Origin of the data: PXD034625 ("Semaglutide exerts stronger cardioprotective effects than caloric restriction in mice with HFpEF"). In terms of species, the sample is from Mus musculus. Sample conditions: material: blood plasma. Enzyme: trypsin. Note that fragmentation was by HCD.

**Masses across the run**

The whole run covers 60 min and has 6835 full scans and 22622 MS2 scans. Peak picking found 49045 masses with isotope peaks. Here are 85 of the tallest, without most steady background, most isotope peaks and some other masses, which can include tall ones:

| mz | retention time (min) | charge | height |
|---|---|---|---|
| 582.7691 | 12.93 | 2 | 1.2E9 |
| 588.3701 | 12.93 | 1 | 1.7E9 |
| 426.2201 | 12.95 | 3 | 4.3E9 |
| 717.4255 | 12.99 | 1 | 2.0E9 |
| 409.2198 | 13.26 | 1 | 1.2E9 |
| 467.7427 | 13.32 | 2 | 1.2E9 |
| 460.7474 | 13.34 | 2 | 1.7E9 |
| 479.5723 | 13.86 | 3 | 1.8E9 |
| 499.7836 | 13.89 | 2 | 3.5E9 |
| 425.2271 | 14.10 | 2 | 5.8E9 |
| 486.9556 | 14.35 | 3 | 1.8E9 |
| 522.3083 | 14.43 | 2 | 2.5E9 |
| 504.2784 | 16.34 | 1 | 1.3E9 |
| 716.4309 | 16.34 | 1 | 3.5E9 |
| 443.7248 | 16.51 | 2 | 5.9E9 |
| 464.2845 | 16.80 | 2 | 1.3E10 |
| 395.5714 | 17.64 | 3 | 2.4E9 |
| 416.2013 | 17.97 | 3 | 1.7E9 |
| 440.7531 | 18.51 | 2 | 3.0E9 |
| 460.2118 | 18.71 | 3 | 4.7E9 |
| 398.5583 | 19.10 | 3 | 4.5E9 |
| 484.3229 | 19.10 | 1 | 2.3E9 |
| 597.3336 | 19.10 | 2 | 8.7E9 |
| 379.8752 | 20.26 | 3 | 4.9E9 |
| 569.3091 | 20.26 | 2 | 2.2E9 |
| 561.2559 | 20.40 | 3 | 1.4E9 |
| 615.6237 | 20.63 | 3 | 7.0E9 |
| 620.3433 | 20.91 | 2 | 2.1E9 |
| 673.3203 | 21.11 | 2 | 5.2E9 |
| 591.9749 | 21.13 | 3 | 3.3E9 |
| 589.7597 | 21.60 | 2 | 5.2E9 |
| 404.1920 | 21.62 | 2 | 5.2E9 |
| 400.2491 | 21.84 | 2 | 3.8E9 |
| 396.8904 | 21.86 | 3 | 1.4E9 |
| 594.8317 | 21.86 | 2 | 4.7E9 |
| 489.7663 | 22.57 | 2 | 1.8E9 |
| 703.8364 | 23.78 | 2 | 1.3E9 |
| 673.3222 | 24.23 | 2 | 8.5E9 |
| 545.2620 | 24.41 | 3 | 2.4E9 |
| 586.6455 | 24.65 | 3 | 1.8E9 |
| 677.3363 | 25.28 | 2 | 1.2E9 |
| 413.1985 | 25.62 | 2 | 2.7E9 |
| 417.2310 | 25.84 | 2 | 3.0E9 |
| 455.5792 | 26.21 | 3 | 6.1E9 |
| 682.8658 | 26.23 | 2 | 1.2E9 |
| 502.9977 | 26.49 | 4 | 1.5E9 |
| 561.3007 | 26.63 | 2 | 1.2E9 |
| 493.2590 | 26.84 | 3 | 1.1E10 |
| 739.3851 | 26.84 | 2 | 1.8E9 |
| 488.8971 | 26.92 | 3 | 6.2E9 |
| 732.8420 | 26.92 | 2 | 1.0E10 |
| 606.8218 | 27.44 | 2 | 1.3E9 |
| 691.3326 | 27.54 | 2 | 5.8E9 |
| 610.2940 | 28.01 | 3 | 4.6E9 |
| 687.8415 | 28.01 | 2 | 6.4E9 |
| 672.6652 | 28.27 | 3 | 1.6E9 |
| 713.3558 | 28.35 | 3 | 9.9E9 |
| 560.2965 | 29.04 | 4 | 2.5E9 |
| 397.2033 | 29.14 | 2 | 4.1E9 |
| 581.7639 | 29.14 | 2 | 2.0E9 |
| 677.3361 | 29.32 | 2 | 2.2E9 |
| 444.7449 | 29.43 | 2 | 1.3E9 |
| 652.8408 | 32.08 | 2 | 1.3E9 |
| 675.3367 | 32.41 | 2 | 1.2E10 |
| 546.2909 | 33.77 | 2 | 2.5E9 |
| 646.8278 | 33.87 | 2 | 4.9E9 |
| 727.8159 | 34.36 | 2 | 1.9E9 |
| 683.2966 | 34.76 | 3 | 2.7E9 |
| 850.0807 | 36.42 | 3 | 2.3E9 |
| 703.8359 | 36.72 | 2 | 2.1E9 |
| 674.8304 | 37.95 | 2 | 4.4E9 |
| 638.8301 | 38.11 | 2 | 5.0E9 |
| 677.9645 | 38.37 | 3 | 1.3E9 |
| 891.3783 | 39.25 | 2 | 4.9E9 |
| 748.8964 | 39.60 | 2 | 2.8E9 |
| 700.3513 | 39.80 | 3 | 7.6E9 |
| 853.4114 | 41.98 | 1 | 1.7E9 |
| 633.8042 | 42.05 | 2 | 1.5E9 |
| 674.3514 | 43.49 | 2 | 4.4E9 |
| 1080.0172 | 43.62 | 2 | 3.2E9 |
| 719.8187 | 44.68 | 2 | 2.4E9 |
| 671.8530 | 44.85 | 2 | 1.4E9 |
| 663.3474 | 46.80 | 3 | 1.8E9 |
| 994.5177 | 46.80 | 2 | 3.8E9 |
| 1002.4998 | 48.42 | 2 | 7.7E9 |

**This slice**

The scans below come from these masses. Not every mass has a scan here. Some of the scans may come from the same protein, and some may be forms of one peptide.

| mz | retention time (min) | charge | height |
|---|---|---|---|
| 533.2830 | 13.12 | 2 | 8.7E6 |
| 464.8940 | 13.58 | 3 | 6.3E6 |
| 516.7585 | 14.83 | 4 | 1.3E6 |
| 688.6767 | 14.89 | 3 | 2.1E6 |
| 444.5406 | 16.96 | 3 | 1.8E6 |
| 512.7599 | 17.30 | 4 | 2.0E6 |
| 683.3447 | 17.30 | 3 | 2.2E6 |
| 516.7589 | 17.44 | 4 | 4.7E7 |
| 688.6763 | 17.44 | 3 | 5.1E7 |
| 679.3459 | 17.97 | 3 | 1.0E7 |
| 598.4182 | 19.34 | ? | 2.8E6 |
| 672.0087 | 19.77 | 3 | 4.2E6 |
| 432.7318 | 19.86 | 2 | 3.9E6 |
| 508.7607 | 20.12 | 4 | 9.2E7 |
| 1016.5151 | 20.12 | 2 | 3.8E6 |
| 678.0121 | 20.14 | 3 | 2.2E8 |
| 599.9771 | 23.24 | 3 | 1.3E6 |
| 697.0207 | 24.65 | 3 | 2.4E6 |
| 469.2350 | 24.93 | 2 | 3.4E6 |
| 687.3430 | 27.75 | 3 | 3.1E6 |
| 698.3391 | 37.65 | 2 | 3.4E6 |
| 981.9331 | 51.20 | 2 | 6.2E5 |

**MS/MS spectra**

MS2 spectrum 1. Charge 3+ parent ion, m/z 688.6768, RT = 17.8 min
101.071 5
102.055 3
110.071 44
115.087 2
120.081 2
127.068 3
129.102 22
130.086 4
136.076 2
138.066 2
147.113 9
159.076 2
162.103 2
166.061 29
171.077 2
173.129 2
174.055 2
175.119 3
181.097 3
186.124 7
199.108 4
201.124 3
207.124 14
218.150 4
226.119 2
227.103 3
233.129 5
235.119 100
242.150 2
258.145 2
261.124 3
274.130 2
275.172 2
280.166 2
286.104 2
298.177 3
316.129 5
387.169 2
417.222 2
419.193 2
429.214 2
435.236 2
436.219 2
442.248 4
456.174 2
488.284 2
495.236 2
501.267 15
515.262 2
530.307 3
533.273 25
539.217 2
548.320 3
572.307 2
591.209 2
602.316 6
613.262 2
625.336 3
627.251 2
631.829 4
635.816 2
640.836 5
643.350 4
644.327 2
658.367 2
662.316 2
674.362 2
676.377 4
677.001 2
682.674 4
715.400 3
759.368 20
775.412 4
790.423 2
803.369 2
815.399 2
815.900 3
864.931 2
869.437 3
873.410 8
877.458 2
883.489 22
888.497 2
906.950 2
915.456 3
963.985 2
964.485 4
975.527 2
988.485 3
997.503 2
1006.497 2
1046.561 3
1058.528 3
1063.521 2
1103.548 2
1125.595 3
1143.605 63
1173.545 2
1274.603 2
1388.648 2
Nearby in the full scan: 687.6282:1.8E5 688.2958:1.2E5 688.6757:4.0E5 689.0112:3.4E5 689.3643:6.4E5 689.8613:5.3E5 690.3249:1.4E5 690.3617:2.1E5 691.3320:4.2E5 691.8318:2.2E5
Sequence: HPTVLQNTDGKNPEPW(diox)AK - probable
Peak assignments:
  101.071 imm. Q
  102.055 imm. E
  110.071 imm. H
  129.102 y1-H2O+
  130.086 y1-NH3+
  147.113 y1+
  181.097 int PT-H2O
  186.124 int GK
  199.108 int PT
  201.124 y2-NH3+
  207.124 a2+
  218.150 y2+
  227.103 int PE
  235.119 b2+
  242.150 int LQ
  280.166 int PTV-H2O
  298.177 int PTV
  316.129 int PW(diox)
  387.169 int PW(diox)A
  417.222 b4-H2O+
  419.193 y3-NH3+
  435.236 b4+
  436.219 y3+
  495.236 b9-NH3++
  515.262 y4-H2O+
  530.307 b5-H2O+
  533.273 y4+
  548.320 b5+
  613.262 int PEPW(diox)A
  644.327 b12-H2O++
  658.367 b6-H2O+
  662.316 y5+
  676.377 b6+
  682.674 parent-H2O+++
  759.368 y6+
  790.423 b7+
  815.399 y14++
  815.900 y14++ M+1
  864.931 y15++
  873.410 y7+
  906.950 y16-NH3++
  915.456 y16++
  963.985 y17++
  964.485 y17++ M+1
  988.485 b9-H2O+
  1006.497 b9+
  1058.528 y9+
  1063.521 b10+
  1173.545 y10+
  1274.603 y11+
  1388.648 y12+

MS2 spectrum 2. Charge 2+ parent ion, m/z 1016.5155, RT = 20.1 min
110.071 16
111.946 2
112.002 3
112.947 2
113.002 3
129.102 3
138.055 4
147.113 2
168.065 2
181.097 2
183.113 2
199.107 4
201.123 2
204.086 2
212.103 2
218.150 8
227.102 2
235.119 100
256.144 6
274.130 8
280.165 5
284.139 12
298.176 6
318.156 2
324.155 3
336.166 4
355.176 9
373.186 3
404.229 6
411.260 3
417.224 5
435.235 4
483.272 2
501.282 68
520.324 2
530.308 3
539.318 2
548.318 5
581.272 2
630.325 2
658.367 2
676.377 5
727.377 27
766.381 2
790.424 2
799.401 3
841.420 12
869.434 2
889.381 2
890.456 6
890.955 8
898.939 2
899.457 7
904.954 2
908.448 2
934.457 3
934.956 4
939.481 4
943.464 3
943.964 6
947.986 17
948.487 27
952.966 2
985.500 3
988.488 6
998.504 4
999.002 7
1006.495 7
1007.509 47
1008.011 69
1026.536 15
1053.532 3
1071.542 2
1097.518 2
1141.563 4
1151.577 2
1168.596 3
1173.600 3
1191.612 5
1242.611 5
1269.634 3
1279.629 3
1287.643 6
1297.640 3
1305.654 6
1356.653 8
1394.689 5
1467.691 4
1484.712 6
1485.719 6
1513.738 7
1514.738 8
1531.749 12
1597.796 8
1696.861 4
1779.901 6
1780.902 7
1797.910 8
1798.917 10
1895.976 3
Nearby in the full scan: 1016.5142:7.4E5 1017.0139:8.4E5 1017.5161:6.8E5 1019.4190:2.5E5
Relative to scan 1, this peptide measures about 31.99 Da lighter. Shared peaks include that scan's b2+, b4+, b5+, b6+, b7+, b9+, y1+ and y2+. Shifted by that mass: that scan's y3+ to 404.229, y4+ to 501.282, y5+ to 630.325, y6+ to 727.377, y7+ to 841.420.
Sequence: HPTVLQNTDGKNPEPWAK - secure
Peak assignments:
  110.071 imm. H
  129.102 y1-H2O+
  147.113 y1+
  181.097 int PT-H2O
  199.107 int PT
  201.123 y2-NH3+
  212.103 int NP
  218.150 y2+
  227.102 int PE
  235.119 b2+
  256.144 int PW-CO
  280.165 int PTV-H2O
  284.139 int PW
  298.176 int PTV
  318.156 b3-H2O+
  324.155 int PEP
  336.166 b3+
  355.176 int PWA
  404.229 y3+
  411.260 int PTVL
  417.224 b4-H2O+
  435.235 b4+
  483.272 y4-H2O+
  501.282 y4+
  520.324 a5+
  530.308 b5-H2O+
  539.318 int PTVLQ
  548.318 b5+
  581.272 int PEPWA
  630.325 y5+
  658.367 b6-H2O+
  676.377 b6+
  727.377 y6+
  766.381 b14++
  790.424 b7+
  799.401 y14++
  841.420 y7+
  890.456 y16-H2O++
  890.955 y16-H2O++ M+1
  898.939 b16-H2O++
  899.457 y16++
  934.457 b17-H2O++
  934.956 b17-NH3++
  939.481 y17-NH3++
  943.464 b17++
  943.964 b17++ M+1
  947.986 y17++
  948.487 y17++ M+1
  988.488 b9-H2O+
  1006.495 b9+
  1007.509 parent-H2O++
  1008.011 parent-NH3++
  1026.536 y9+
  1141.563 y10+
  1173.600 b11-H2O+
  1191.612 b11+
  1242.611 y11+
  1287.643 b12-H2O+
  1305.654 b12+
  1356.653 y12+
  1467.691 y13-NH3+
  1484.712 y13+
  1485.719 y13+ M+1
  1513.738 b14-H2O+
  1514.738 b14-H2O+ M+1
  1531.749 b14+
  1597.796 y14+
  1696.861 y15+
  1779.901 y16-H2O+
  1780.902 y16-H2O+ M+1
  1797.910 y16+
  1798.917 y16+ M+1

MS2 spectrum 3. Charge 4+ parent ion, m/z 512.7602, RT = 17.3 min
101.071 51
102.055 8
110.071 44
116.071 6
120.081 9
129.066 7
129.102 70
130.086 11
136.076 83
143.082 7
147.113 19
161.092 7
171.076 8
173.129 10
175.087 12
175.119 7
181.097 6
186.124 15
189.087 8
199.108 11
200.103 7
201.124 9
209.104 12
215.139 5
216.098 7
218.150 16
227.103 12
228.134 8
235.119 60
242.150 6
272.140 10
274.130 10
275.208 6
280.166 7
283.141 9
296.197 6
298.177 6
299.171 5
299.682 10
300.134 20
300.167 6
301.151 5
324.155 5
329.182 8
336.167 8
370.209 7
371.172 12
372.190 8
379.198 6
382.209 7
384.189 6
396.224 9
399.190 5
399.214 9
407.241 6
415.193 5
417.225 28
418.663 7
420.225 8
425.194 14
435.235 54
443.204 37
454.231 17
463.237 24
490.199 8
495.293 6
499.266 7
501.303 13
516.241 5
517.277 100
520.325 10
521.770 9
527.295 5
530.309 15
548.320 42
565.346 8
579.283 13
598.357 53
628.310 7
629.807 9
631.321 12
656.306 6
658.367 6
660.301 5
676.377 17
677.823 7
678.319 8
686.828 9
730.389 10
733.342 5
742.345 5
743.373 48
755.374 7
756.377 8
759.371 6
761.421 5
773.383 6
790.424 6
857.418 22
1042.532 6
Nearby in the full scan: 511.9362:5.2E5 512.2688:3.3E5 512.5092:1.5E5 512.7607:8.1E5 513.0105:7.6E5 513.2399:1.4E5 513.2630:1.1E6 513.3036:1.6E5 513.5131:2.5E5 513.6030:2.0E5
Against scan 2, this peptide measures about 16.00 Da heavier. Recurring here: that scan's b2+, b3+, b4+, b5+, b6+, b7+, y1+ and y2+. Shifted by that mass: that scan's y3+ to 420.225, y4+ to 517.277, y6+ to 743.373, y7+ to 857.418, y9+ to 1042.532.
Sequence: HPTVLQNTDGKNPEPW(ox)AK - probable
Peak assignments:
  101.071 imm. Q
  102.055 imm. E
  110.071 imm. H
  129.102 y1-H2O+
  130.086 y1-NH3+
  147.113 y1+
  181.097 int PT-H2O
  186.124 int GK
  199.108 int PT
  201.124 y2-NH3+
  216.098 int NT
  218.150 y2+
  227.103 int PE
  235.119 b2+
  242.150 int LQ
  272.140 int PW(ox)-CO
  280.166 int PTV-H2O
  298.177 int PTV
  300.134 int PW(ox)
  300.167 int GKN
  301.151 int DGK
  324.155 int PEP
  336.167 b3+
  371.172 int PW(ox)A
  372.190 y6++
  407.241 a4+
  415.193 int DGKN
  417.225 b4-H2O+
  420.225 y3+
  435.235 b4+
  454.231 y16++++
  499.266 y4-H2O+
  517.277 y4+
  520.325 a5+
  521.770 y9++
  530.309 b5-H2O+
  548.320 b5+
  579.283 y10++
  628.310 y5-H2O+
  629.807 y11++
  658.367 b6-H2O+
  676.377 b6+
  677.823 y12-H2O++
  678.319 y12-NH3++
  686.828 y12++
  742.345 y13-NH3++
  743.373 y6+
  790.424 b7+
  857.418 y7+
  1042.532 y9+

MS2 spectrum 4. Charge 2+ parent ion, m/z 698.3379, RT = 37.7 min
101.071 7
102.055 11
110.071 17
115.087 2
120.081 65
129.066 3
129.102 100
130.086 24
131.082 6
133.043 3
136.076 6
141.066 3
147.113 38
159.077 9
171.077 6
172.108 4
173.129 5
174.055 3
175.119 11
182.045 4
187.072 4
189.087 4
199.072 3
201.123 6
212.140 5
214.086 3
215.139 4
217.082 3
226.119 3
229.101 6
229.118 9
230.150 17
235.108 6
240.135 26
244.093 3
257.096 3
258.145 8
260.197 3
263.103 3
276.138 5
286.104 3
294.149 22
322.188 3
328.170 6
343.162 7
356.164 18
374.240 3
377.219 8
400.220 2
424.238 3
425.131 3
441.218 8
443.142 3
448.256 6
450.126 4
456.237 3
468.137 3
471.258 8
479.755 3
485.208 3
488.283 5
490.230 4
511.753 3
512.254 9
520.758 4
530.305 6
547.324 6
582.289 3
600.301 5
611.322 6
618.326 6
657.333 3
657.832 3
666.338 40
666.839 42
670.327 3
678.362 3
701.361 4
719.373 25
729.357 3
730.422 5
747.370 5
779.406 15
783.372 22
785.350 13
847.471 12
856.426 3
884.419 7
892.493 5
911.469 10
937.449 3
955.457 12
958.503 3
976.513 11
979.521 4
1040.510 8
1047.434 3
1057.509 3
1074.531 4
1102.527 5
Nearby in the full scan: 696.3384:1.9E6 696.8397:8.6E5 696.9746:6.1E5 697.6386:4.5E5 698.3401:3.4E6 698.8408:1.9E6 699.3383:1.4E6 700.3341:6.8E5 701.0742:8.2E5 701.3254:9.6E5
Sequence: C(pyrocam)LVEKGDVAFM(ox)K - favoured
Peak assignments:
  102.055 imm. E
  120.081 imm. F
  129.102 y1-H2O+
  130.086 y1-NH3+
  147.113 y1+
  229.101 a2+
  230.150 y2-CH4SO+
  257.096 b2+
  276.138 y2-H2O+
  294.149 y2+
  328.170 a3+
  343.162 int GDVA
  356.164 b3+
  377.219 y3-CH4SO+
  400.220 int KGDV
  424.238 y8-CH4SO++
  441.218 y3+
  448.256 y4-CH4SO+
  456.237 y8++
  485.208 b4+
  511.753 y9-H2O++
  512.254 y4+
  520.758 y9++
  547.324 y5-CH4SO+
  611.322 y5+
  618.326 y11-NH3++
  666.338 parent-CH4SO++
  666.839 parent-CH4SO++ M+1
  670.327 b6+
  719.373 y7-CH4SO+
  783.372 y7+
  785.350 b7+
  847.471 y8-CH4SO+
  856.426 a8+
  884.419 b8+
  911.469 y8+
  937.449 b9-H2O+
  955.457 b9+
  976.513 y9-CH4SO+
  1040.510 y9+
  1074.531 a10+
  1102.527 b10+

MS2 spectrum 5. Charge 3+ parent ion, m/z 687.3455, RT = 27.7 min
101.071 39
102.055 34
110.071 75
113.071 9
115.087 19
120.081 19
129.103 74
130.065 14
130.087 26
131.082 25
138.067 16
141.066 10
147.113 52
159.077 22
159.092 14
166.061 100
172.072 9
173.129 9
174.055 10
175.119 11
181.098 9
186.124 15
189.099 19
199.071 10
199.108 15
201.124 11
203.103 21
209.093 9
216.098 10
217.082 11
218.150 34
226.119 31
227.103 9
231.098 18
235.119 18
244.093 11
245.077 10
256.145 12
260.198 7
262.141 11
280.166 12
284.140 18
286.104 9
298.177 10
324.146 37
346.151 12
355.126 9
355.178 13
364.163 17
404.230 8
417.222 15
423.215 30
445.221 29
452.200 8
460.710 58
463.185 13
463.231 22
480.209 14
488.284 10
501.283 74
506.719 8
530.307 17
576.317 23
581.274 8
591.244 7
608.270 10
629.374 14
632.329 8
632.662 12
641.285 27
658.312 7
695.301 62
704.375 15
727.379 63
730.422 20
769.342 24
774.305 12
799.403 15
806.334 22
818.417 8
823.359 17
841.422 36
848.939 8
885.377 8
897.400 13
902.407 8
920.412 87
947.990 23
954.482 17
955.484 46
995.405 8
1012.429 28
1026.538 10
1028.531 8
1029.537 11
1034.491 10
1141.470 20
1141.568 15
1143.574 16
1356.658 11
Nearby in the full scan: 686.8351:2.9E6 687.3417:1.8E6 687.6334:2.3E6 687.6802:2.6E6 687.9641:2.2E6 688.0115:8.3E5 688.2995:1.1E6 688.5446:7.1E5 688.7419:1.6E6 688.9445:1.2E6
Compared with scan 2, this peptide measures about 28.00 Da heavier. The peaks in common include that scan's y4+, y6+, y7+, y9+, y10+, y12+, y14++ and y17++. Shifted by that mass: scan 2's b3+ to 364.163, b4+ to 463.231, b5+ to 576.317, b6+ to 704.375, b7+ to 818.417.
Sequence: (fo)-HPTVLQNTDGKNPEPWAK - probable
Peak assignments:
  101.071 imm. Q
  102.055 imm. E
  110.071 imm. H
  129.103 y1-H2O+
  130.087 y1-NH3+
  138.067 a1+
  147.113 y1+
  159.092 imm. W
  166.061 b1+
  201.124 y2-NH3+
  218.150 y2+
  235.119 a2+
  280.166 int PTV-H2O
  298.177 int PTV
  346.151 b3-H2O+
  355.178 int PWA
  364.163 b3+
  404.230 y3+
  445.221 b4-H2O+
  463.231 b4+
  501.283 y4+
  576.317 b5+
  581.274 int PEPWA
  632.329 y17+++
  632.662 y17+++ M+1
  704.375 b6+
  727.379 y6+
  799.403 y14++
  818.417 b7+
  841.422 y7+
  848.939 y15++
  947.990 y17++
  1026.538 y9+
  1034.491 b9+
  1141.568 y10+
  1356.658 y12+

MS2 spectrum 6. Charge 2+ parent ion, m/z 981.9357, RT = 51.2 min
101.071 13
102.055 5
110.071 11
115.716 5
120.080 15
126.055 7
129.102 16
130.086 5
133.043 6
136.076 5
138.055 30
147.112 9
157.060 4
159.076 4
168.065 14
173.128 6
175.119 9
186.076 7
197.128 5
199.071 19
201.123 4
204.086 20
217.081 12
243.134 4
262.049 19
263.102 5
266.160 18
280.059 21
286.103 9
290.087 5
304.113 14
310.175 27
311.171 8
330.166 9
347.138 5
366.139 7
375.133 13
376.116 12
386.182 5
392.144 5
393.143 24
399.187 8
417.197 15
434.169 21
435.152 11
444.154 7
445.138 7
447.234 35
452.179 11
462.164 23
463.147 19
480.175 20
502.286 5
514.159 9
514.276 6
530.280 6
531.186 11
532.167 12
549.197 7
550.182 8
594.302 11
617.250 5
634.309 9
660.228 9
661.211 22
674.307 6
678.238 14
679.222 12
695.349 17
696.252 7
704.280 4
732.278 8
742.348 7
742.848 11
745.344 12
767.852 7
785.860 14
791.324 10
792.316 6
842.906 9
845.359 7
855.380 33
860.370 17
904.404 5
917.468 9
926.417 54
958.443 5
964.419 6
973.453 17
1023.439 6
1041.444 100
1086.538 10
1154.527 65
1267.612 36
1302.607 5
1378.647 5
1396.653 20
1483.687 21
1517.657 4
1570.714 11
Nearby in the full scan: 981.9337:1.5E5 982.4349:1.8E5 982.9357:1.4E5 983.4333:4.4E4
Sequence: QC(triox)LSSELLDAC(cam)TFHKY - probable
Peak assignments:
  101.071 a1+
  102.055 imm. E
  110.071 imm. H
  120.080 imm. F
  133.043 imm. C(cam)
  136.076 imm. Y
  173.128 int LS-CO
  199.071 int SE-H2O
  201.123 int LS
  217.081 int SE
  243.134 int EL
  262.049 b2-H2O+
  266.160 int HK
  280.059 b2+
  286.103 int SSE-H2O
  304.113 int SSE
  310.175 y2+
  330.166 int SEL
  375.133 b3-H2O+
  376.116 b3-NH3+
  386.182 int TFH
  393.143 b3+
  417.197 int LSSE
  447.234 y3+
  452.179 a4+
  462.164 b4-H2O+
  463.147 b4-NH3+
  480.175 b4+
  514.276 int TFHK
  549.197 b5-H2O+
  550.182 b5-NH3+
  594.302 y4+
  634.309 y10++
  678.238 b6-H2O+
  679.222 b6-NH3+
  695.349 y5+
  696.252 b6+
  742.348 y12++
  742.848 y12++ M+1
  785.860 y13++
  791.324 b7-H2O+
  855.380 y6+
  904.404 b8-H2O+
  926.417 y7+
  1023.439 y8-H2O+
  1041.444 y8+
  1154.527 y9+
  1267.612 y10+
  1378.647 y11-H2O+
  1396.653 y11+
  1483.687 y12+
  1570.714 y13+

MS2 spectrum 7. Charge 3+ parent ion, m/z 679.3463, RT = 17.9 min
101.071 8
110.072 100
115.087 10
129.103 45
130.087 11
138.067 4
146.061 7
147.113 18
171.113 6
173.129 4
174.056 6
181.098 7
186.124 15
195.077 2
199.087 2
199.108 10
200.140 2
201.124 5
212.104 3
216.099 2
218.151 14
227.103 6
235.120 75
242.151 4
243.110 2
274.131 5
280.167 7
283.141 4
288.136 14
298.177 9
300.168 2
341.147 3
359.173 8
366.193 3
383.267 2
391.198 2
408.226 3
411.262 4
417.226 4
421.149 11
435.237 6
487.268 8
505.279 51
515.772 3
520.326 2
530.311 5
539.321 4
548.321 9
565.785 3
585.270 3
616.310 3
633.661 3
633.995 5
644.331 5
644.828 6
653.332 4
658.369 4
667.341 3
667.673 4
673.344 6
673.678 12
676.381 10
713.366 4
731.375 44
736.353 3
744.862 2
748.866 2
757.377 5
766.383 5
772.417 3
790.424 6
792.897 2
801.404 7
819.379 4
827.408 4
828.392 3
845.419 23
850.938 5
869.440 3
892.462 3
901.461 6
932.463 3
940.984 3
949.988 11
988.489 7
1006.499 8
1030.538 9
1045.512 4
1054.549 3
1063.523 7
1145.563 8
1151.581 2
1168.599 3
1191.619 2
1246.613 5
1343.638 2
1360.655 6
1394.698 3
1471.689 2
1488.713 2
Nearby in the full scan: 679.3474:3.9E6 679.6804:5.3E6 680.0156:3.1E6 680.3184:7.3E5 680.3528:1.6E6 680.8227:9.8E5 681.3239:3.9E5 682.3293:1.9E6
Relative to scan 2, this peptide measures about 4.00 Da heavier. Shared peaks include scan 2's b5+, b6+, b7+, b9+, b11+, b14++, y1+ and y2+. Shifted by that mass: that scan's y3+ to 408.226, y4+ to 505.279, y6+ to 731.375, y7+ to 845.419, y9+ to 1030.538.
Sequence: HPTVLQNTDGKNPEPW(kyn)AK - probable
Peak assignments:
  101.071 imm. Q
  110.072 imm. H
  129.103 y1-H2O+
  130.087 y1-NH3+
  147.113 y1+
  171.113 int PT-CO
  181.098 int PT-H2O
  186.124 int GK
  199.108 int PT
  200.140 y2-H2O+
  201.124 y2-NH3+
  212.104 int NP
  216.099 int NT
  218.151 y2+
  227.103 int PE
  235.120 b2+
  242.151 int LQ
  243.110 int QN
  280.167 int PTV-H2O
  288.136 int PW(kyn)
  298.177 int PTV
  300.168 int GKN
  341.147 int NPE
  359.173 int PW(kyn)A
  366.193 y6++
  391.198 y3-NH3+
  408.226 y3+
  411.262 int PTVL
  417.226 b4-H2O+
  435.237 b4+
  487.268 y4-H2O+
  505.279 y4+
  515.772 y9++
  520.326 a5+
  530.311 b5-H2O+
  539.321 int PTVLQ
  548.321 b5+
  585.270 int PEPW(kyn)A
  616.310 y5-H2O+
  633.661 y17+++
  633.995 y17+++ M+1
  644.331 b12-H2O++
  644.828 b12-H2O++ M+1
  653.332 b12++
  658.369 b6-H2O+
  673.344 parent-H2O+++
  673.678 parent-NH3+++
  676.381 b6+
  713.366 y6-H2O+
  731.375 y6+
  736.353 y13-NH3++
  744.862 y13++
  757.377 b14-H2O++
  766.383 b14++
  772.417 b7-H2O+
  790.424 b7+
  792.897 y14-NH3++
  801.404 y14++
  827.408 y7-H2O+
  828.392 y7-NH3+
  845.419 y7+
  850.938 y15++
  892.462 y16-H2O++
  901.461 y16++
  940.984 y17-H2O++
  949.988 y17++
  988.489 b9-H2O+
  1006.499 b9+
  1030.538 y9+
  1045.512 b10-H2O+
  1063.523 b10+
  1145.563 y10+
  1191.619 b11+
  1246.613 y11+
  1343.638 y12-NH3+
  1360.655 y12+
  1471.689 y13-NH3+
  1488.713 y13+

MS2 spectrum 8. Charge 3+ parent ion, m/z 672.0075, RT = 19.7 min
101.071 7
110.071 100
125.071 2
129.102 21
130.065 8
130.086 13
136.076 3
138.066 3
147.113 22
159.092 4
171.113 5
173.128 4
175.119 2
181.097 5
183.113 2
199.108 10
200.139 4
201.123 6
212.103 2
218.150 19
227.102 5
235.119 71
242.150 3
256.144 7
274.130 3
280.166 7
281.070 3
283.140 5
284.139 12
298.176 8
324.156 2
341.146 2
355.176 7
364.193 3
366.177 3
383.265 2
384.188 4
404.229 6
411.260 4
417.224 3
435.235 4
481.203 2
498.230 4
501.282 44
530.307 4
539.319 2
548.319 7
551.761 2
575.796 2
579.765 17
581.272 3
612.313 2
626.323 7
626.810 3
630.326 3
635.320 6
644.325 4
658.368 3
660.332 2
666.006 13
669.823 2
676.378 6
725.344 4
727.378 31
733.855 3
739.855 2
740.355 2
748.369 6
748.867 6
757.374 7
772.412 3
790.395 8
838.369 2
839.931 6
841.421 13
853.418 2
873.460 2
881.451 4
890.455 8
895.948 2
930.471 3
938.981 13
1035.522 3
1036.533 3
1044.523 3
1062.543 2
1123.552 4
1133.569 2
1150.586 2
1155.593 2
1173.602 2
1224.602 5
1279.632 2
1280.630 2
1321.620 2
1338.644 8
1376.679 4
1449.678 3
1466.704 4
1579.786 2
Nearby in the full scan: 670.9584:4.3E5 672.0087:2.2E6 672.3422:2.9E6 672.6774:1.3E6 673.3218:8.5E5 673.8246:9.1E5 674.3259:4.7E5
Compared with scan 2, this peptide measures about 18.02 Da lighter. The peaks in common include scan 2's b6+, y1+, y2+, y3+, y4+, y5+, y6+ and y7+. Shifted by that mass, divided by the ion's charge: scan 2's b11+ to 1173.602, b14++ to 757.374, y10+ to 1123.552, y11+ to 1224.602, y12+ to 1338.644.
Sequence: HPTVLQNTD(-h2o)GKNPEPWAK - favoured or HPTVLQNT(-h2o)DGKNPEPWAK - outside chance
Peak assignments, taking the likeliest candidate:
  101.071 imm. Q
  110.071 imm. H
  129.102 y1-H2O+
  130.086 y1-NH3+
  147.113 y1+
  159.092 imm. W
  171.113 int PT-CO
  181.097 int PT-H2O
  199.108 int PT
  200.139 y2-H2O+
  201.123 y2-NH3+
  212.103 int NP
  218.150 y2+
  227.102 int PE
  235.119 b2+
  242.150 int LQ
  256.144 int PW-CO
  280.166 int PTV-H2O
  283.140 int D(-h2o)GK
  284.139 int PW
  298.176 int PTV
  324.156 int PEP
  341.146 int NPE
  355.176 int PWA
  364.193 y6++
  384.188 int TD(-h2o)GK
  404.229 y3+
  411.260 int PTVL
  417.224 b4-H2O+
  435.235 b4+
  501.282 y4+
  530.307 b5-H2O+
  539.319 int PTVLQ
  548.319 b5+
  581.272 int PEPWA
  612.313 y5-H2O+
  626.323 y17+++
  630.326 y5+
  635.320 b12-H2O++
  644.325 b12++
  658.368 b6-H2O+
  666.006 parent-H2O+++
  669.823 y12++
  676.378 b6+
  725.344 y13-NH3++
  727.378 y6+
  733.855 y13++
  748.369 b14-H2O++
  748.867 b14-NH3++
  757.374 b14++
  772.412 b7-H2O+
  790.395 y14++
  839.931 y15++
  841.421 y7+
  873.460 b8-H2O+
  881.451 y16-H2O++
  890.455 y16++
  930.471 y17-NH3++
  938.981 y17++
  1123.552 y10+
  1155.593 b11-H2O+
  1173.602 b11+
  1224.602 y11+
  1321.620 y12-NH3+
  1338.644 y12+
  1449.678 y13-NH3+
  1466.704 y13+
  1579.786 y14+

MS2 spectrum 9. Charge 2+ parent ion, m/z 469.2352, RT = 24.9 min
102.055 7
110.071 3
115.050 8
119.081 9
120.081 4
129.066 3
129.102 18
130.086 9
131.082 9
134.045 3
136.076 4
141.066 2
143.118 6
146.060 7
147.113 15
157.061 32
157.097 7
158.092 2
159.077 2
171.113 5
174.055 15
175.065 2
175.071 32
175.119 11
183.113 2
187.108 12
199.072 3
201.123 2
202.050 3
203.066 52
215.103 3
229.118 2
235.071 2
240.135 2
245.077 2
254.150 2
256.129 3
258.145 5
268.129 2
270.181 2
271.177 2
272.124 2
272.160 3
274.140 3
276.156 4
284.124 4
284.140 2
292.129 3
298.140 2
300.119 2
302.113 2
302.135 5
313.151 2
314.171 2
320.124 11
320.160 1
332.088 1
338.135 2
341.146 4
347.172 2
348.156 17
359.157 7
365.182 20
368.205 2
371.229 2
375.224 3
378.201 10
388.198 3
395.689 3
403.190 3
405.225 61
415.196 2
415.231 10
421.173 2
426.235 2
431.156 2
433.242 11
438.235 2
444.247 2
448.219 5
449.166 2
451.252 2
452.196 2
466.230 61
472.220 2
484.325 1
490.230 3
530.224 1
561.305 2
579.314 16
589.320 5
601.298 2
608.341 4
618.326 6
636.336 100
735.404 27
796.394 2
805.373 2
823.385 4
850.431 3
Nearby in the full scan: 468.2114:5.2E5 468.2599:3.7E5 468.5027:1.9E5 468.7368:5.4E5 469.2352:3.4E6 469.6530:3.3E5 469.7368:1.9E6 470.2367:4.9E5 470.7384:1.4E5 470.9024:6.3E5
Sequence: SDVGITW(diox)K - probable
Peak assignments:
  129.102 y1-H2O+
  130.086 y1-NH3+
  143.118 int GI-CO
  147.113 y1+
  157.097 int VG
  171.113 int GI
  175.071 a2+
  187.108 int DV-CO
  203.066 b2+
  215.103 int DV
  254.150 int GIT-H2O
  270.181 int VGI
  272.124 int DVG
  272.160 int GIT
  274.140 a3+
  284.124 b3-H2O+
  292.129 int TW(diox)-CO
  302.113 int TW(diox)-H2O
  302.135 b3+
  320.124 int TW(diox)
  341.146 b4-H2O+
  347.172 y2-H2O+
  348.156 y2-NH3+
  359.157 b4+
  365.182 y2+
  368.205 y6++
  371.229 int VGIT
  448.219 y3-H2O+
  466.230 y3+
  490.230 int GITW(diox)
  561.305 y4-H2O+
  579.314 y4+
  618.326 y5-H2O+
  636.336 y5+
  735.404 y6+
  850.431 y7+

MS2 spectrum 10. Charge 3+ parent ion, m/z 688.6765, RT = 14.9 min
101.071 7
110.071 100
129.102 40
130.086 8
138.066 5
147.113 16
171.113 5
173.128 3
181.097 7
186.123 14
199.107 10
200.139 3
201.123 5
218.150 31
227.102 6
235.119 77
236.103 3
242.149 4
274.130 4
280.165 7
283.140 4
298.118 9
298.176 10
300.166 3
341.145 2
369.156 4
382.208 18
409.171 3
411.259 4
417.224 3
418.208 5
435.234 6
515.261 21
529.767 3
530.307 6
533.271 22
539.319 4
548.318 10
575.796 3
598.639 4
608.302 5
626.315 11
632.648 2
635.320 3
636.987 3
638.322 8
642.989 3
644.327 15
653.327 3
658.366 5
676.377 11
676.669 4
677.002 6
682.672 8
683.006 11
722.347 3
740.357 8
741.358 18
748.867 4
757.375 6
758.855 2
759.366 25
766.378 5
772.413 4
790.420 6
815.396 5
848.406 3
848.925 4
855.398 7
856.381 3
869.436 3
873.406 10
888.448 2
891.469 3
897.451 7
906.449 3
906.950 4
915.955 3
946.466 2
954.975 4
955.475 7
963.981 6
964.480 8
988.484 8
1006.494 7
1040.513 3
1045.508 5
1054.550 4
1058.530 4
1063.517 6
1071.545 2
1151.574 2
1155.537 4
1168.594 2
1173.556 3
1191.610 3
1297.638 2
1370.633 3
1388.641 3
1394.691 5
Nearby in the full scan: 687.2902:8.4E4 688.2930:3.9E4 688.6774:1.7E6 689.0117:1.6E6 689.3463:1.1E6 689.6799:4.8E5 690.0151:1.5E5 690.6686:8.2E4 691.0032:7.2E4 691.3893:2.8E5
The same precursor as scan 1, but 3 min earlier. Recurring here: scan 1's y4+, y6+, y7+, y9+, y10+, y12+, y14++ and y17++.
Sequence: HPTVLQNTDGKNPEPW(diox)AK - probable
Peak assignments:
  101.071 imm. Q
  110.071 imm. H
  129.102 y1-H2O+
  130.086 y1-NH3+
  147.113 y1+
  171.113 int PT-CO
  181.097 int PT-H2O
  186.123 int GK
  199.107 int PT
  200.139 y2-H2O+
  201.123 y2-NH3+
  218.150 y2+
  227.102 int PE
  235.119 b2+
  242.149 int LQ
  280.165 int PTV-H2O
  298.176 int PTV
  300.166 int GKN
  341.145 int NPE
  411.259 int PTVL
  417.224 b4-H2O+
  418.208 y3-H2O+
  435.234 b4+
  515.261 y4-H2O+
  529.767 y9++
  530.307 b5-H2O+
  533.271 y4+
  539.319 int PTVLQ
  548.318 b5+
  642.989 y17+++
  644.327 b12-H2O++
  653.327 b12++
  658.366 b6-H2O+
  676.377 b6+
  682.672 parent-H2O+++
  683.006 parent-NH3+++
  741.358 y6-H2O+
  757.375 b14-H2O++
  758.855 y13++
  759.366 y6+
  766.378 b14++
  772.413 b7-H2O+
  790.420 b7+
  815.396 y14++
  855.398 y7-H2O+
  856.381 y7-NH3+
  873.406 y7+
  891.469 b8+
  906.449 y16-H2O++
  906.950 y16-H2O++ M+1
  954.975 y17-H2O++
  955.475 y17-NH3++
  963.981 y17++
  964.480 y17++ M+1
  988.484 b9-H2O+
  1006.494 b9+
  1040.513 y9-H2O+
  1045.508 b10-H2O+
  1058.530 y9+
  1063.517 b10+
  1155.537 y10-H2O+
  1173.556 y10+
  1191.610 b11+
  1370.633 y12-H2O+
  1388.641 y12+

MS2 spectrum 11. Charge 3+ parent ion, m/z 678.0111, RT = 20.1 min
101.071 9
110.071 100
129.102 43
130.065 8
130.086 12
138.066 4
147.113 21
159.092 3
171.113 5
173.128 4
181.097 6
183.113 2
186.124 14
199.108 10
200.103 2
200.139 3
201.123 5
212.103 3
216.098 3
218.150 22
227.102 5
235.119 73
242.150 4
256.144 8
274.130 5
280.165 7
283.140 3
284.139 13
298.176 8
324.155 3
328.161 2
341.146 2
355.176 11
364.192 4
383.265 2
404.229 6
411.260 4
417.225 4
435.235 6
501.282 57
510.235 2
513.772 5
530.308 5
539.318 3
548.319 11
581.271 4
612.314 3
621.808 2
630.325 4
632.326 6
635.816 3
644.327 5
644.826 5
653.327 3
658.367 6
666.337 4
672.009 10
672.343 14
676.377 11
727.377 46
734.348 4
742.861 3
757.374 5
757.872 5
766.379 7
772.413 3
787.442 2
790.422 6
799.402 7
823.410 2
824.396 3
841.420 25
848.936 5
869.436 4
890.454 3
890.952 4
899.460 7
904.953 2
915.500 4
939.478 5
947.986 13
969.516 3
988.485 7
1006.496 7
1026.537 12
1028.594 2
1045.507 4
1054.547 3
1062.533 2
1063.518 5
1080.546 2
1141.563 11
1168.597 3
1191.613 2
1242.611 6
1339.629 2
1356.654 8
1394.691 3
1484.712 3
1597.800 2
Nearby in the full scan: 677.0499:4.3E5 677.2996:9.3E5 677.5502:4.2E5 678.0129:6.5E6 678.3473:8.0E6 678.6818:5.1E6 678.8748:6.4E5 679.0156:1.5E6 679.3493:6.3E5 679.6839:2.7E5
Same neutral mass as scan 2, at another charge and at about the same time. The peaks in common include scan 2's y10+, y11+, y12+, y13+, y14+, y14++, y16++ and y17++.
Sequence: HPTVLQNTDGKNPEPWAK - secure
Peak assignments:
  101.071 imm. Q
  110.071 imm. H
  129.102 y1-H2O+
  130.086 y1-NH3+
  147.113 y1+
  159.092 imm. W
  171.113 int PT-CO
  181.097 int PT-H2O
  186.124 int GK
  199.108 int PT
  200.139 y2-H2O+
  201.123 y2-NH3+
  212.103 int NP
  216.098 int NT
  218.150 y2+
  227.102 int PE
  235.119 b2+
  242.150 int LQ
  256.144 int PW-CO
  280.165 int PTV-H2O
  284.139 int PW
  298.176 int PTV
  324.155 int PEP
  341.146 int NPE
  355.176 int PWA
  364.192 y6++
  404.229 y3+
  411.260 int PTVL
  417.225 b4-H2O+
  435.235 b4+
  501.282 y4+
  510.235 int PEPW
  513.772 y9++
  530.308 b5-H2O+
  539.318 int PTVLQ
  548.319 b5+
  581.271 int PEPWA
  612.314 y5-H2O+
  621.808 y11++
  630.325 y5+
  632.326 y17+++
  644.327 b12-H2O++
  644.826 b12-H2O++ M+1
  653.327 b12++
  658.367 b6-H2O+
  672.009 parent-H2O+++
  672.343 parent-NH3+++
  676.377 b6+
  727.377 y6+
  734.348 y13-NH3++
  742.861 y13++
  757.374 b14-H2O++
  757.872 b14-NH3++
  766.379 b14++
  772.413 b7-H2O+
  790.422 b7+
  799.402 y14++
  823.410 y7-H2O+
  824.396 y7-NH3+
  841.420 y7+
  848.936 y15++
  890.454 y16-H2O++
  890.952 y16-NH3++
  899.460 y16++
  939.478 y17-NH3++
  947.986 y17++
  969.516 y8+
  988.485 b9-H2O+
  1006.496 b9+
  1026.537 y9+
  1045.507 b10-H2O+
  1063.518 b10+
  1141.563 y10+
  1191.613 b11+
  1242.611 y11+
  1339.629 y12-NH3+
  1356.654 y12+
  1484.712 y13+
  1597.800 y14+

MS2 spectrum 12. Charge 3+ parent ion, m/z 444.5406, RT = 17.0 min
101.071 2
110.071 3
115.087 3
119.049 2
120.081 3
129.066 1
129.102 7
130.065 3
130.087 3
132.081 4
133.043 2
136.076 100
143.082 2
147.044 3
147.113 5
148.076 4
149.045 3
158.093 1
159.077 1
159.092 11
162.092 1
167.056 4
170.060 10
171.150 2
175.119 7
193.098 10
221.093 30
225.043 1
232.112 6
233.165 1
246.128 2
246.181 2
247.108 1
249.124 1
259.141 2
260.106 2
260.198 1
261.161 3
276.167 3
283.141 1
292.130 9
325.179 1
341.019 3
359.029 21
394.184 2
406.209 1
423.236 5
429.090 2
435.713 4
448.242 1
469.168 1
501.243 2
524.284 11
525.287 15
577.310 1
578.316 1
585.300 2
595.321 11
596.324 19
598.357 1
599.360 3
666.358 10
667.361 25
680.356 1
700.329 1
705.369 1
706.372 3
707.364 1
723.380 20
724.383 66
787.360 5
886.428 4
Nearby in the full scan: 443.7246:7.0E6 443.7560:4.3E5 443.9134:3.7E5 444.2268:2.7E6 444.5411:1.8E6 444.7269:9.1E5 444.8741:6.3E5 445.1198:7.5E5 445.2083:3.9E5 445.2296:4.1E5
Sequence: WC(cam)VVSDHEATK - probable
Peak assignments:
  110.071 imm. H
  129.102 y1-H2O+
  130.087 y1-NH3+
  133.043 imm. C(cam)
  147.113 y1+
  159.092 imm. W
  394.184 y7++
  448.242 y4+
  585.300 y5+
  700.329 y6+
  787.360 y7+
  886.428 y8+
Likely interfering peptide: YGAATFTR [z=2] - y1+ 175.119, b2+ 221.093, y2+ 276.167, b3+ 292.130, y3+ 423.236, y4+ 524.284, y5+ 595.321, y6+ 666.358, y7+ 723.380

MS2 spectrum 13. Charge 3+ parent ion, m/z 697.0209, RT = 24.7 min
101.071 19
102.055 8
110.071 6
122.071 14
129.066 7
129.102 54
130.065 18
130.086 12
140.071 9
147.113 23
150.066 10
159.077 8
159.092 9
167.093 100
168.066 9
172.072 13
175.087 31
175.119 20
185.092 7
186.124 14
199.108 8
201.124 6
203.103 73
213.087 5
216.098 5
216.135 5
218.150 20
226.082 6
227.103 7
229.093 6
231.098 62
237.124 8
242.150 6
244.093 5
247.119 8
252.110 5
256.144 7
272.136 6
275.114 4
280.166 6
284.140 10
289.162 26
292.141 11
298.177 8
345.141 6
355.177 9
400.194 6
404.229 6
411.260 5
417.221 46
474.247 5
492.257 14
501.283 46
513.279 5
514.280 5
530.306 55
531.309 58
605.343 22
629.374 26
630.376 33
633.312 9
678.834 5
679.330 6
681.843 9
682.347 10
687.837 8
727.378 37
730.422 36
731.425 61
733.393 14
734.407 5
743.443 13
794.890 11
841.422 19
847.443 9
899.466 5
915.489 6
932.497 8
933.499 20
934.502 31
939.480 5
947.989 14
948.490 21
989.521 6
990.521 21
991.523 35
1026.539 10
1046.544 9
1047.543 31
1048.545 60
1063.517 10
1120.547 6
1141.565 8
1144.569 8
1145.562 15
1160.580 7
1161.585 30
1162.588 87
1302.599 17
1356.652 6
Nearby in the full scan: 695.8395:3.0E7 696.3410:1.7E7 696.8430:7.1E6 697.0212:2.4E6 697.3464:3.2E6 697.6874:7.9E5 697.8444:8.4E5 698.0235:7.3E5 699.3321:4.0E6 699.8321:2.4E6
Relative to scan 2, the neutral mass is about 57.02 Da heavier. The peaks in common include that scan's y4+, y6+, y7+, y9+, y10+, y12+, y16++ and y17++. Moved by the same mass: that scan's b2+ to 292.141, b4+ to 492.257, b5+ to 605.343, b6+ to 733.393, b7+ to 847.443.
Sequence: H(cam)PTVLQNTDGKNPEPWAK - probable
Peak assignments:
  101.071 imm. Q
  102.055 imm. E
  110.071 imm. H
  129.102 y1-H2O+
  130.086 y1-NH3+
  147.113 y1+
  159.092 imm. W
  167.093 a1+
  201.124 y2-NH3+
  218.150 y2+
  280.166 int PTV-H2O
  292.141 b2+
  298.177 int PTV
  355.177 int PWA
  404.229 y3+
  411.260 int PTVL
  474.247 b4-H2O+
  492.257 b4+
  501.283 y4+
  605.343 b5+
  678.834 y12++
  679.330 y12++ M+1
  681.843 b12++
  682.347 b12++ M+1
  727.378 y6+
  733.393 b6+
  794.890 b14++
  841.422 y7+
  847.443 b7+
  899.466 y16++
  939.480 y17-NH3++
  947.989 y17++
  948.490 b8+
  1026.539 y9+
  1063.517 b9+
  1120.547 b10+
  1141.565 y10+
  1356.652 y12+

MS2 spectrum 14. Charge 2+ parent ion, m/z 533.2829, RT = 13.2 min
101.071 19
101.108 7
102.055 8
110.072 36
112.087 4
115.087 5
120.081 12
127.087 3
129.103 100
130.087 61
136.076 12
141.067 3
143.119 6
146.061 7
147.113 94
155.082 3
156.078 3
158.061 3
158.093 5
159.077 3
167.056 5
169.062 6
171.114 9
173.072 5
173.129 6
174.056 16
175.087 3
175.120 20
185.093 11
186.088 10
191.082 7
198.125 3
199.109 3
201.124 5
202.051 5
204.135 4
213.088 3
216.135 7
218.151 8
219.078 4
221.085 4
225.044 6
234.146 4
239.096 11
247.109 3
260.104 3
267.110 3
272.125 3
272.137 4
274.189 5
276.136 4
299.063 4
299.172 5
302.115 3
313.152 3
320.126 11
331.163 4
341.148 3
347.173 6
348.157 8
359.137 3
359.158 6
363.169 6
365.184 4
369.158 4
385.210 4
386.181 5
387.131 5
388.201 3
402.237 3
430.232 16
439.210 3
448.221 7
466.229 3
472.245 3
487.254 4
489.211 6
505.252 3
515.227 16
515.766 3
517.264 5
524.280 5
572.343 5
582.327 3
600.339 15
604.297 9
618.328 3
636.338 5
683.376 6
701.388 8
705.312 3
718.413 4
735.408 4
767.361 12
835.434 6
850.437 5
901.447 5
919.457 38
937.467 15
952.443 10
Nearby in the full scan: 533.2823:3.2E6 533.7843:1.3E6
Relative to scan 9, this peptide measures about 128.10 Da heavier. Recurring here: that scan's y1+, y2+, y3+, y5+, y6+ and y7+. Shifted by that mass: scan 9's b2+ to 331.163 (b3+ here), b3+ to 430.232 (b4+ here), b4+ to 487.254 (b5+ here).
Sequence: KSDVGITW(diox)K - probable
Peak assignments:
  101.108 a1+
  129.103 y1-H2O+
  130.087 y1-NH3+
  147.113 y1+
  198.125 b2-H2O+
  199.109 b2-NH3+
  216.135 b2+
  272.125 int DVG
  313.152 b3-H2O+
  331.163 b3+
  347.173 y2-H2O+
  348.157 y2-NH3+
  359.158 int SDVG
  365.184 y2+
  385.210 int DVGI
  402.237 a4+
  430.232 b4+
  448.221 y3-H2O+
  466.229 y3+
  487.254 b5+
  524.280 parent-H2O++
  572.343 a6+
  582.327 b6-H2O+
  600.339 b6+
  618.328 y5-H2O+
  636.338 y5+
  683.376 b7-H2O+
  701.388 b7+
  735.408 y6+
  850.437 y7+
  901.447 b8-H2O+
  919.457 b8+
  937.467 y8+

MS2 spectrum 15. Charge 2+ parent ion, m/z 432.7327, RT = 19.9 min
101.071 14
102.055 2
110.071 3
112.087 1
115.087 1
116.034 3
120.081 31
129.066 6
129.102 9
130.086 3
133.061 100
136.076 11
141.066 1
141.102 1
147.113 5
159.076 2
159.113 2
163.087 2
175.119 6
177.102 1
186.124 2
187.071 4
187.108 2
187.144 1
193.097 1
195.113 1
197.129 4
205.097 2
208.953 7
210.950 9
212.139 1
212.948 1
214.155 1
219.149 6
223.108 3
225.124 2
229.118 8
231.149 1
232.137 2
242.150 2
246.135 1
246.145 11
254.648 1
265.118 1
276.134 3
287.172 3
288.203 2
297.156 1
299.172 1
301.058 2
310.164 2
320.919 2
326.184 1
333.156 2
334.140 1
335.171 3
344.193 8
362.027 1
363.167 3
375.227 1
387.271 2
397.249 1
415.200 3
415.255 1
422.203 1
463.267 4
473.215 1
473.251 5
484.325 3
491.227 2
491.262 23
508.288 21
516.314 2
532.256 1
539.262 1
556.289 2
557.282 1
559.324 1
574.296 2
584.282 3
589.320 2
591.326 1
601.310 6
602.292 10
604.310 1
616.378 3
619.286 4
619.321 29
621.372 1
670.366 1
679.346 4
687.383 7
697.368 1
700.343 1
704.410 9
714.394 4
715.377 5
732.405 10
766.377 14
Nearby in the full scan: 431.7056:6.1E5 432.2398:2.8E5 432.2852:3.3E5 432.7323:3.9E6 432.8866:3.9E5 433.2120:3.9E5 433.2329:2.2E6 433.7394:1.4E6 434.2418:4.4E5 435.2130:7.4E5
Sequence: KGTGFQLN - secure
Peak assignments:
  101.071 imm. Q
  116.034 y1-NH3+
  120.081 imm. F
  133.061 y1+
  141.066 int GT-H2O
  159.076 int GT
  177.102 int GF-CO
  186.124 b2+
  205.097 int GF
  214.155 int QL-CO
  229.118 y2-NH3+
  242.150 int QL
  246.135 b5++
  246.145 y2+
  276.134 int FQ
  287.172 b3+
  310.164 b6++
  326.184 b4-H2O+
  333.156 int GFQ
  344.193 b4+
  363.167 int GTGF
  463.267 a5+
  473.251 b5-H2O+
  491.262 b5+
  591.326 a6+
  601.310 b6-H2O+
  602.292 b6-NH3+
  619.321 b6+
  679.346 y6+
  704.410 a7+
  714.394 b7-H2O+
  715.377 b7-NH3+
  732.405 b7+

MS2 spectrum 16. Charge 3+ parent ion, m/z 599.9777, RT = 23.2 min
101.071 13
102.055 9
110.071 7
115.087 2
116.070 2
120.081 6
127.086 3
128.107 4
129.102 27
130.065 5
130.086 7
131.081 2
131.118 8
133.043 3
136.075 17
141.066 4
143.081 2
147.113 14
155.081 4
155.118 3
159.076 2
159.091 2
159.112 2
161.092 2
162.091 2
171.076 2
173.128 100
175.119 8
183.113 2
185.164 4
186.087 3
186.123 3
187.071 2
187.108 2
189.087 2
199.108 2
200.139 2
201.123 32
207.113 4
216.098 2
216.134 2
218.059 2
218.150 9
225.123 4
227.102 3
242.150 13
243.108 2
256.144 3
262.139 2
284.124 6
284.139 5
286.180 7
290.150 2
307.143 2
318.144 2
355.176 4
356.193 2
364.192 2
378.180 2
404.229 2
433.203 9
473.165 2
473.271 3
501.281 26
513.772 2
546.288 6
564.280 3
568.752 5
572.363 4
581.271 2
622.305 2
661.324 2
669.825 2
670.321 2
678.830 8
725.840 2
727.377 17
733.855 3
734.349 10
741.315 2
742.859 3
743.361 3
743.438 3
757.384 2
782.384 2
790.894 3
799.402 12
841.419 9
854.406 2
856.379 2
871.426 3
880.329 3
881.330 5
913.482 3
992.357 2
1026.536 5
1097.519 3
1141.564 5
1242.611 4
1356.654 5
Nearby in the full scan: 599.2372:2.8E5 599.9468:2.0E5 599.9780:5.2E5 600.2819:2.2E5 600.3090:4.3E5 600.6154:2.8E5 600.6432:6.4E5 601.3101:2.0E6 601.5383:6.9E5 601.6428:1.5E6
Compared with scan 11, this peptide measures about 234.10 Da lighter. Recurring here: that scan's y7+, y9+, y9++, y10+, y11+, y12+, y13++ and y14++.
Sequence: TVLQNTDGKNPEPWAK - secure
Peak assignments:
  101.071 imm. Q
  102.055 imm. E
  129.102 y1-H2O+
  130.086 y1-NH3+
  147.113 y1+
  159.091 imm. W
  173.128 a2+
  183.113 b2-H2O+
  186.123 int GK
  199.108 int PE-CO
  200.139 y2-H2O+
  201.123 b2+
  216.098 int NT
  218.150 y2+
  227.102 int PE
  242.150 int LQ
  243.108 int QN
  256.144 int PW-CO
  284.139 int PW
  355.176 int PWA
  356.193 int LQN
  364.192 y6++
  404.229 y3+
  501.281 y4+
  513.772 y9++
  581.271 int PEPWA
  669.825 y12-H2O++
  670.321 y12-NH3++
  678.830 y12++
  727.377 y6+
  733.855 y13-H2O++
  734.349 y13-NH3++
  742.859 y13++
  743.361 y13++ M+1
  790.894 b14++
  799.402 y14++
  841.419 y7+
  1026.536 y9+
  1141.564 y10+
  1242.611 y11+
  1356.654 y12+

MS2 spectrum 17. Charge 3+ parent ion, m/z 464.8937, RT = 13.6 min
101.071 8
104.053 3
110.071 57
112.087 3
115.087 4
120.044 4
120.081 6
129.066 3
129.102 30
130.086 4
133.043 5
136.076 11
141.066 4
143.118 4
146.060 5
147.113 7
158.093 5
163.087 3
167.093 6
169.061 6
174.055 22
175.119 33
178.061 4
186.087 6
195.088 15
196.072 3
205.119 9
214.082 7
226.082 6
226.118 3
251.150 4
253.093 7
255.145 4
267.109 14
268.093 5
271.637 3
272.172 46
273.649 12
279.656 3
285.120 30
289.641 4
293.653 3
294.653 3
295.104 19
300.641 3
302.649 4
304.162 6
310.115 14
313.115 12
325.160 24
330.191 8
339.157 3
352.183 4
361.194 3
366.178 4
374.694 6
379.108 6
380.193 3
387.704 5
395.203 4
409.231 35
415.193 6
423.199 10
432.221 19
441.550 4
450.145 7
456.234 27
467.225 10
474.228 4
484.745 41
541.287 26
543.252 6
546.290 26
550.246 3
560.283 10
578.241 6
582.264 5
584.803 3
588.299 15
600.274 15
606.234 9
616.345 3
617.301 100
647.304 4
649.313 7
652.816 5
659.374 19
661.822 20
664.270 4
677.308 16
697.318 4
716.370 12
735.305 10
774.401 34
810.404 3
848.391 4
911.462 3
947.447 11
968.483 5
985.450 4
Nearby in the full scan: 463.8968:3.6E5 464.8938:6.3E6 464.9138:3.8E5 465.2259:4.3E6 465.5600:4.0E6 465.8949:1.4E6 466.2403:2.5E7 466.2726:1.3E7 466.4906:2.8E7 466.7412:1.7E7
Sequence: VKW(diox)C(cam)AVGQQER - probable
Peak assignments:
  101.071 imm. Q
  112.087 imm. R-NH3
  133.043 imm. C(cam)
  158.093 y1-NH3+
  175.119 y1+
  271.637 y4-H2O++
  300.641 y5-NH3++
  304.162 y2+
  339.157 b5++
  415.193 y3-NH3+
  432.221 y3+
  450.145 int W(diox)C(cam)A
  543.252 y4-NH3+
  560.283 y4+
  578.241 int KW(diox)C(cam)A
  600.274 y5-NH3+
  617.301 y5+
  647.304 y10++
  649.313 a5+
  677.308 b5+
  716.370 y6+

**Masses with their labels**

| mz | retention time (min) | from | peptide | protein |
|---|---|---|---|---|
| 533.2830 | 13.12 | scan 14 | KSDVGITW(diox)K | Inhca |
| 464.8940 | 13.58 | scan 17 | VKW(diox)C(cam)AVGQQER | Inhca |
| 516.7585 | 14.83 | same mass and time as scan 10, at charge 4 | HPTVLQNTDGKNPEPW(diox)AK | Inhca |
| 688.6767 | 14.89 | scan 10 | HPTVLQNTDGKNPEPW(diox)AK | Inhca |
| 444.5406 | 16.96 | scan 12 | WC(cam)VVSDHEATK | Inhca |
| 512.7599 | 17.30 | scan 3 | HPTVLQNTDGKNPEPW(ox)AK | Inhca |
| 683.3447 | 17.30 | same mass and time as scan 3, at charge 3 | HPTVLQNTDGKNPEPW(ox)AK | Inhca |
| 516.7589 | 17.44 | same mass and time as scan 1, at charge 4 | HPTVLQNTDGKNPEPW(diox)AK | Inhca |
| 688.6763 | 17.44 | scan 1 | HPTVLQNTDGKNPEPW(diox)AK | Inhca |
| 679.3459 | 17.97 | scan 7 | HPTVLQNTDGKNPEPW(kyn)AK | Inhca |
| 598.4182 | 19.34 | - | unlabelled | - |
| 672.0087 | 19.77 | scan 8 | HPTVLQNTD(-h2o)GKNPEPWAK (site uncertain) | Inhca |
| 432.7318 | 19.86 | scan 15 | KGTGFQLN | Inhca |
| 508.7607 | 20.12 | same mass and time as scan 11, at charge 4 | HPTVLQNTDGKNPEPWAK | Inhca |
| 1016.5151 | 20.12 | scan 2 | HPTVLQNTDGKNPEPWAK | Inhca |
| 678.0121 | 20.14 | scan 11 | HPTVLQNTDGKNPEPWAK | Inhca |
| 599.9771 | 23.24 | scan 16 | TVLQNTDGKNPEPWAK | Inhca |
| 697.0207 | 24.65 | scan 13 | H(cam)PTVLQNTDGKNPEPWAK | Inhca |
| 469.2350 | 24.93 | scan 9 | SDVGITW(diox)K | Inhca |
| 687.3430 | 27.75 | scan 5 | (fo)-HPTVLQNTDGKNPEPWAK | Inhca |
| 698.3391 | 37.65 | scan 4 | C(pyrocam)LVEKGDVAFM(ox)K (uncertain) | Inhca, if the peptide is right |
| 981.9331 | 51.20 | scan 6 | QC(triox)LSSELLDAC(cam)TFHKY | Inhca |

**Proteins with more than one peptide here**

- Scans 1, 2, 3, 5, 6, 7, 8, 9, 10, 11, 12, 13, 14, 15, 16 and 17: 8 peptides of Inhibitor of carbonic anhydrase (Inhca, Q9DBD0). These scans cover residues 27-37, 122-129, 355-365, 454-462, 557-574 and 685-700 of its 700 residues. Scan 4 may belong here too.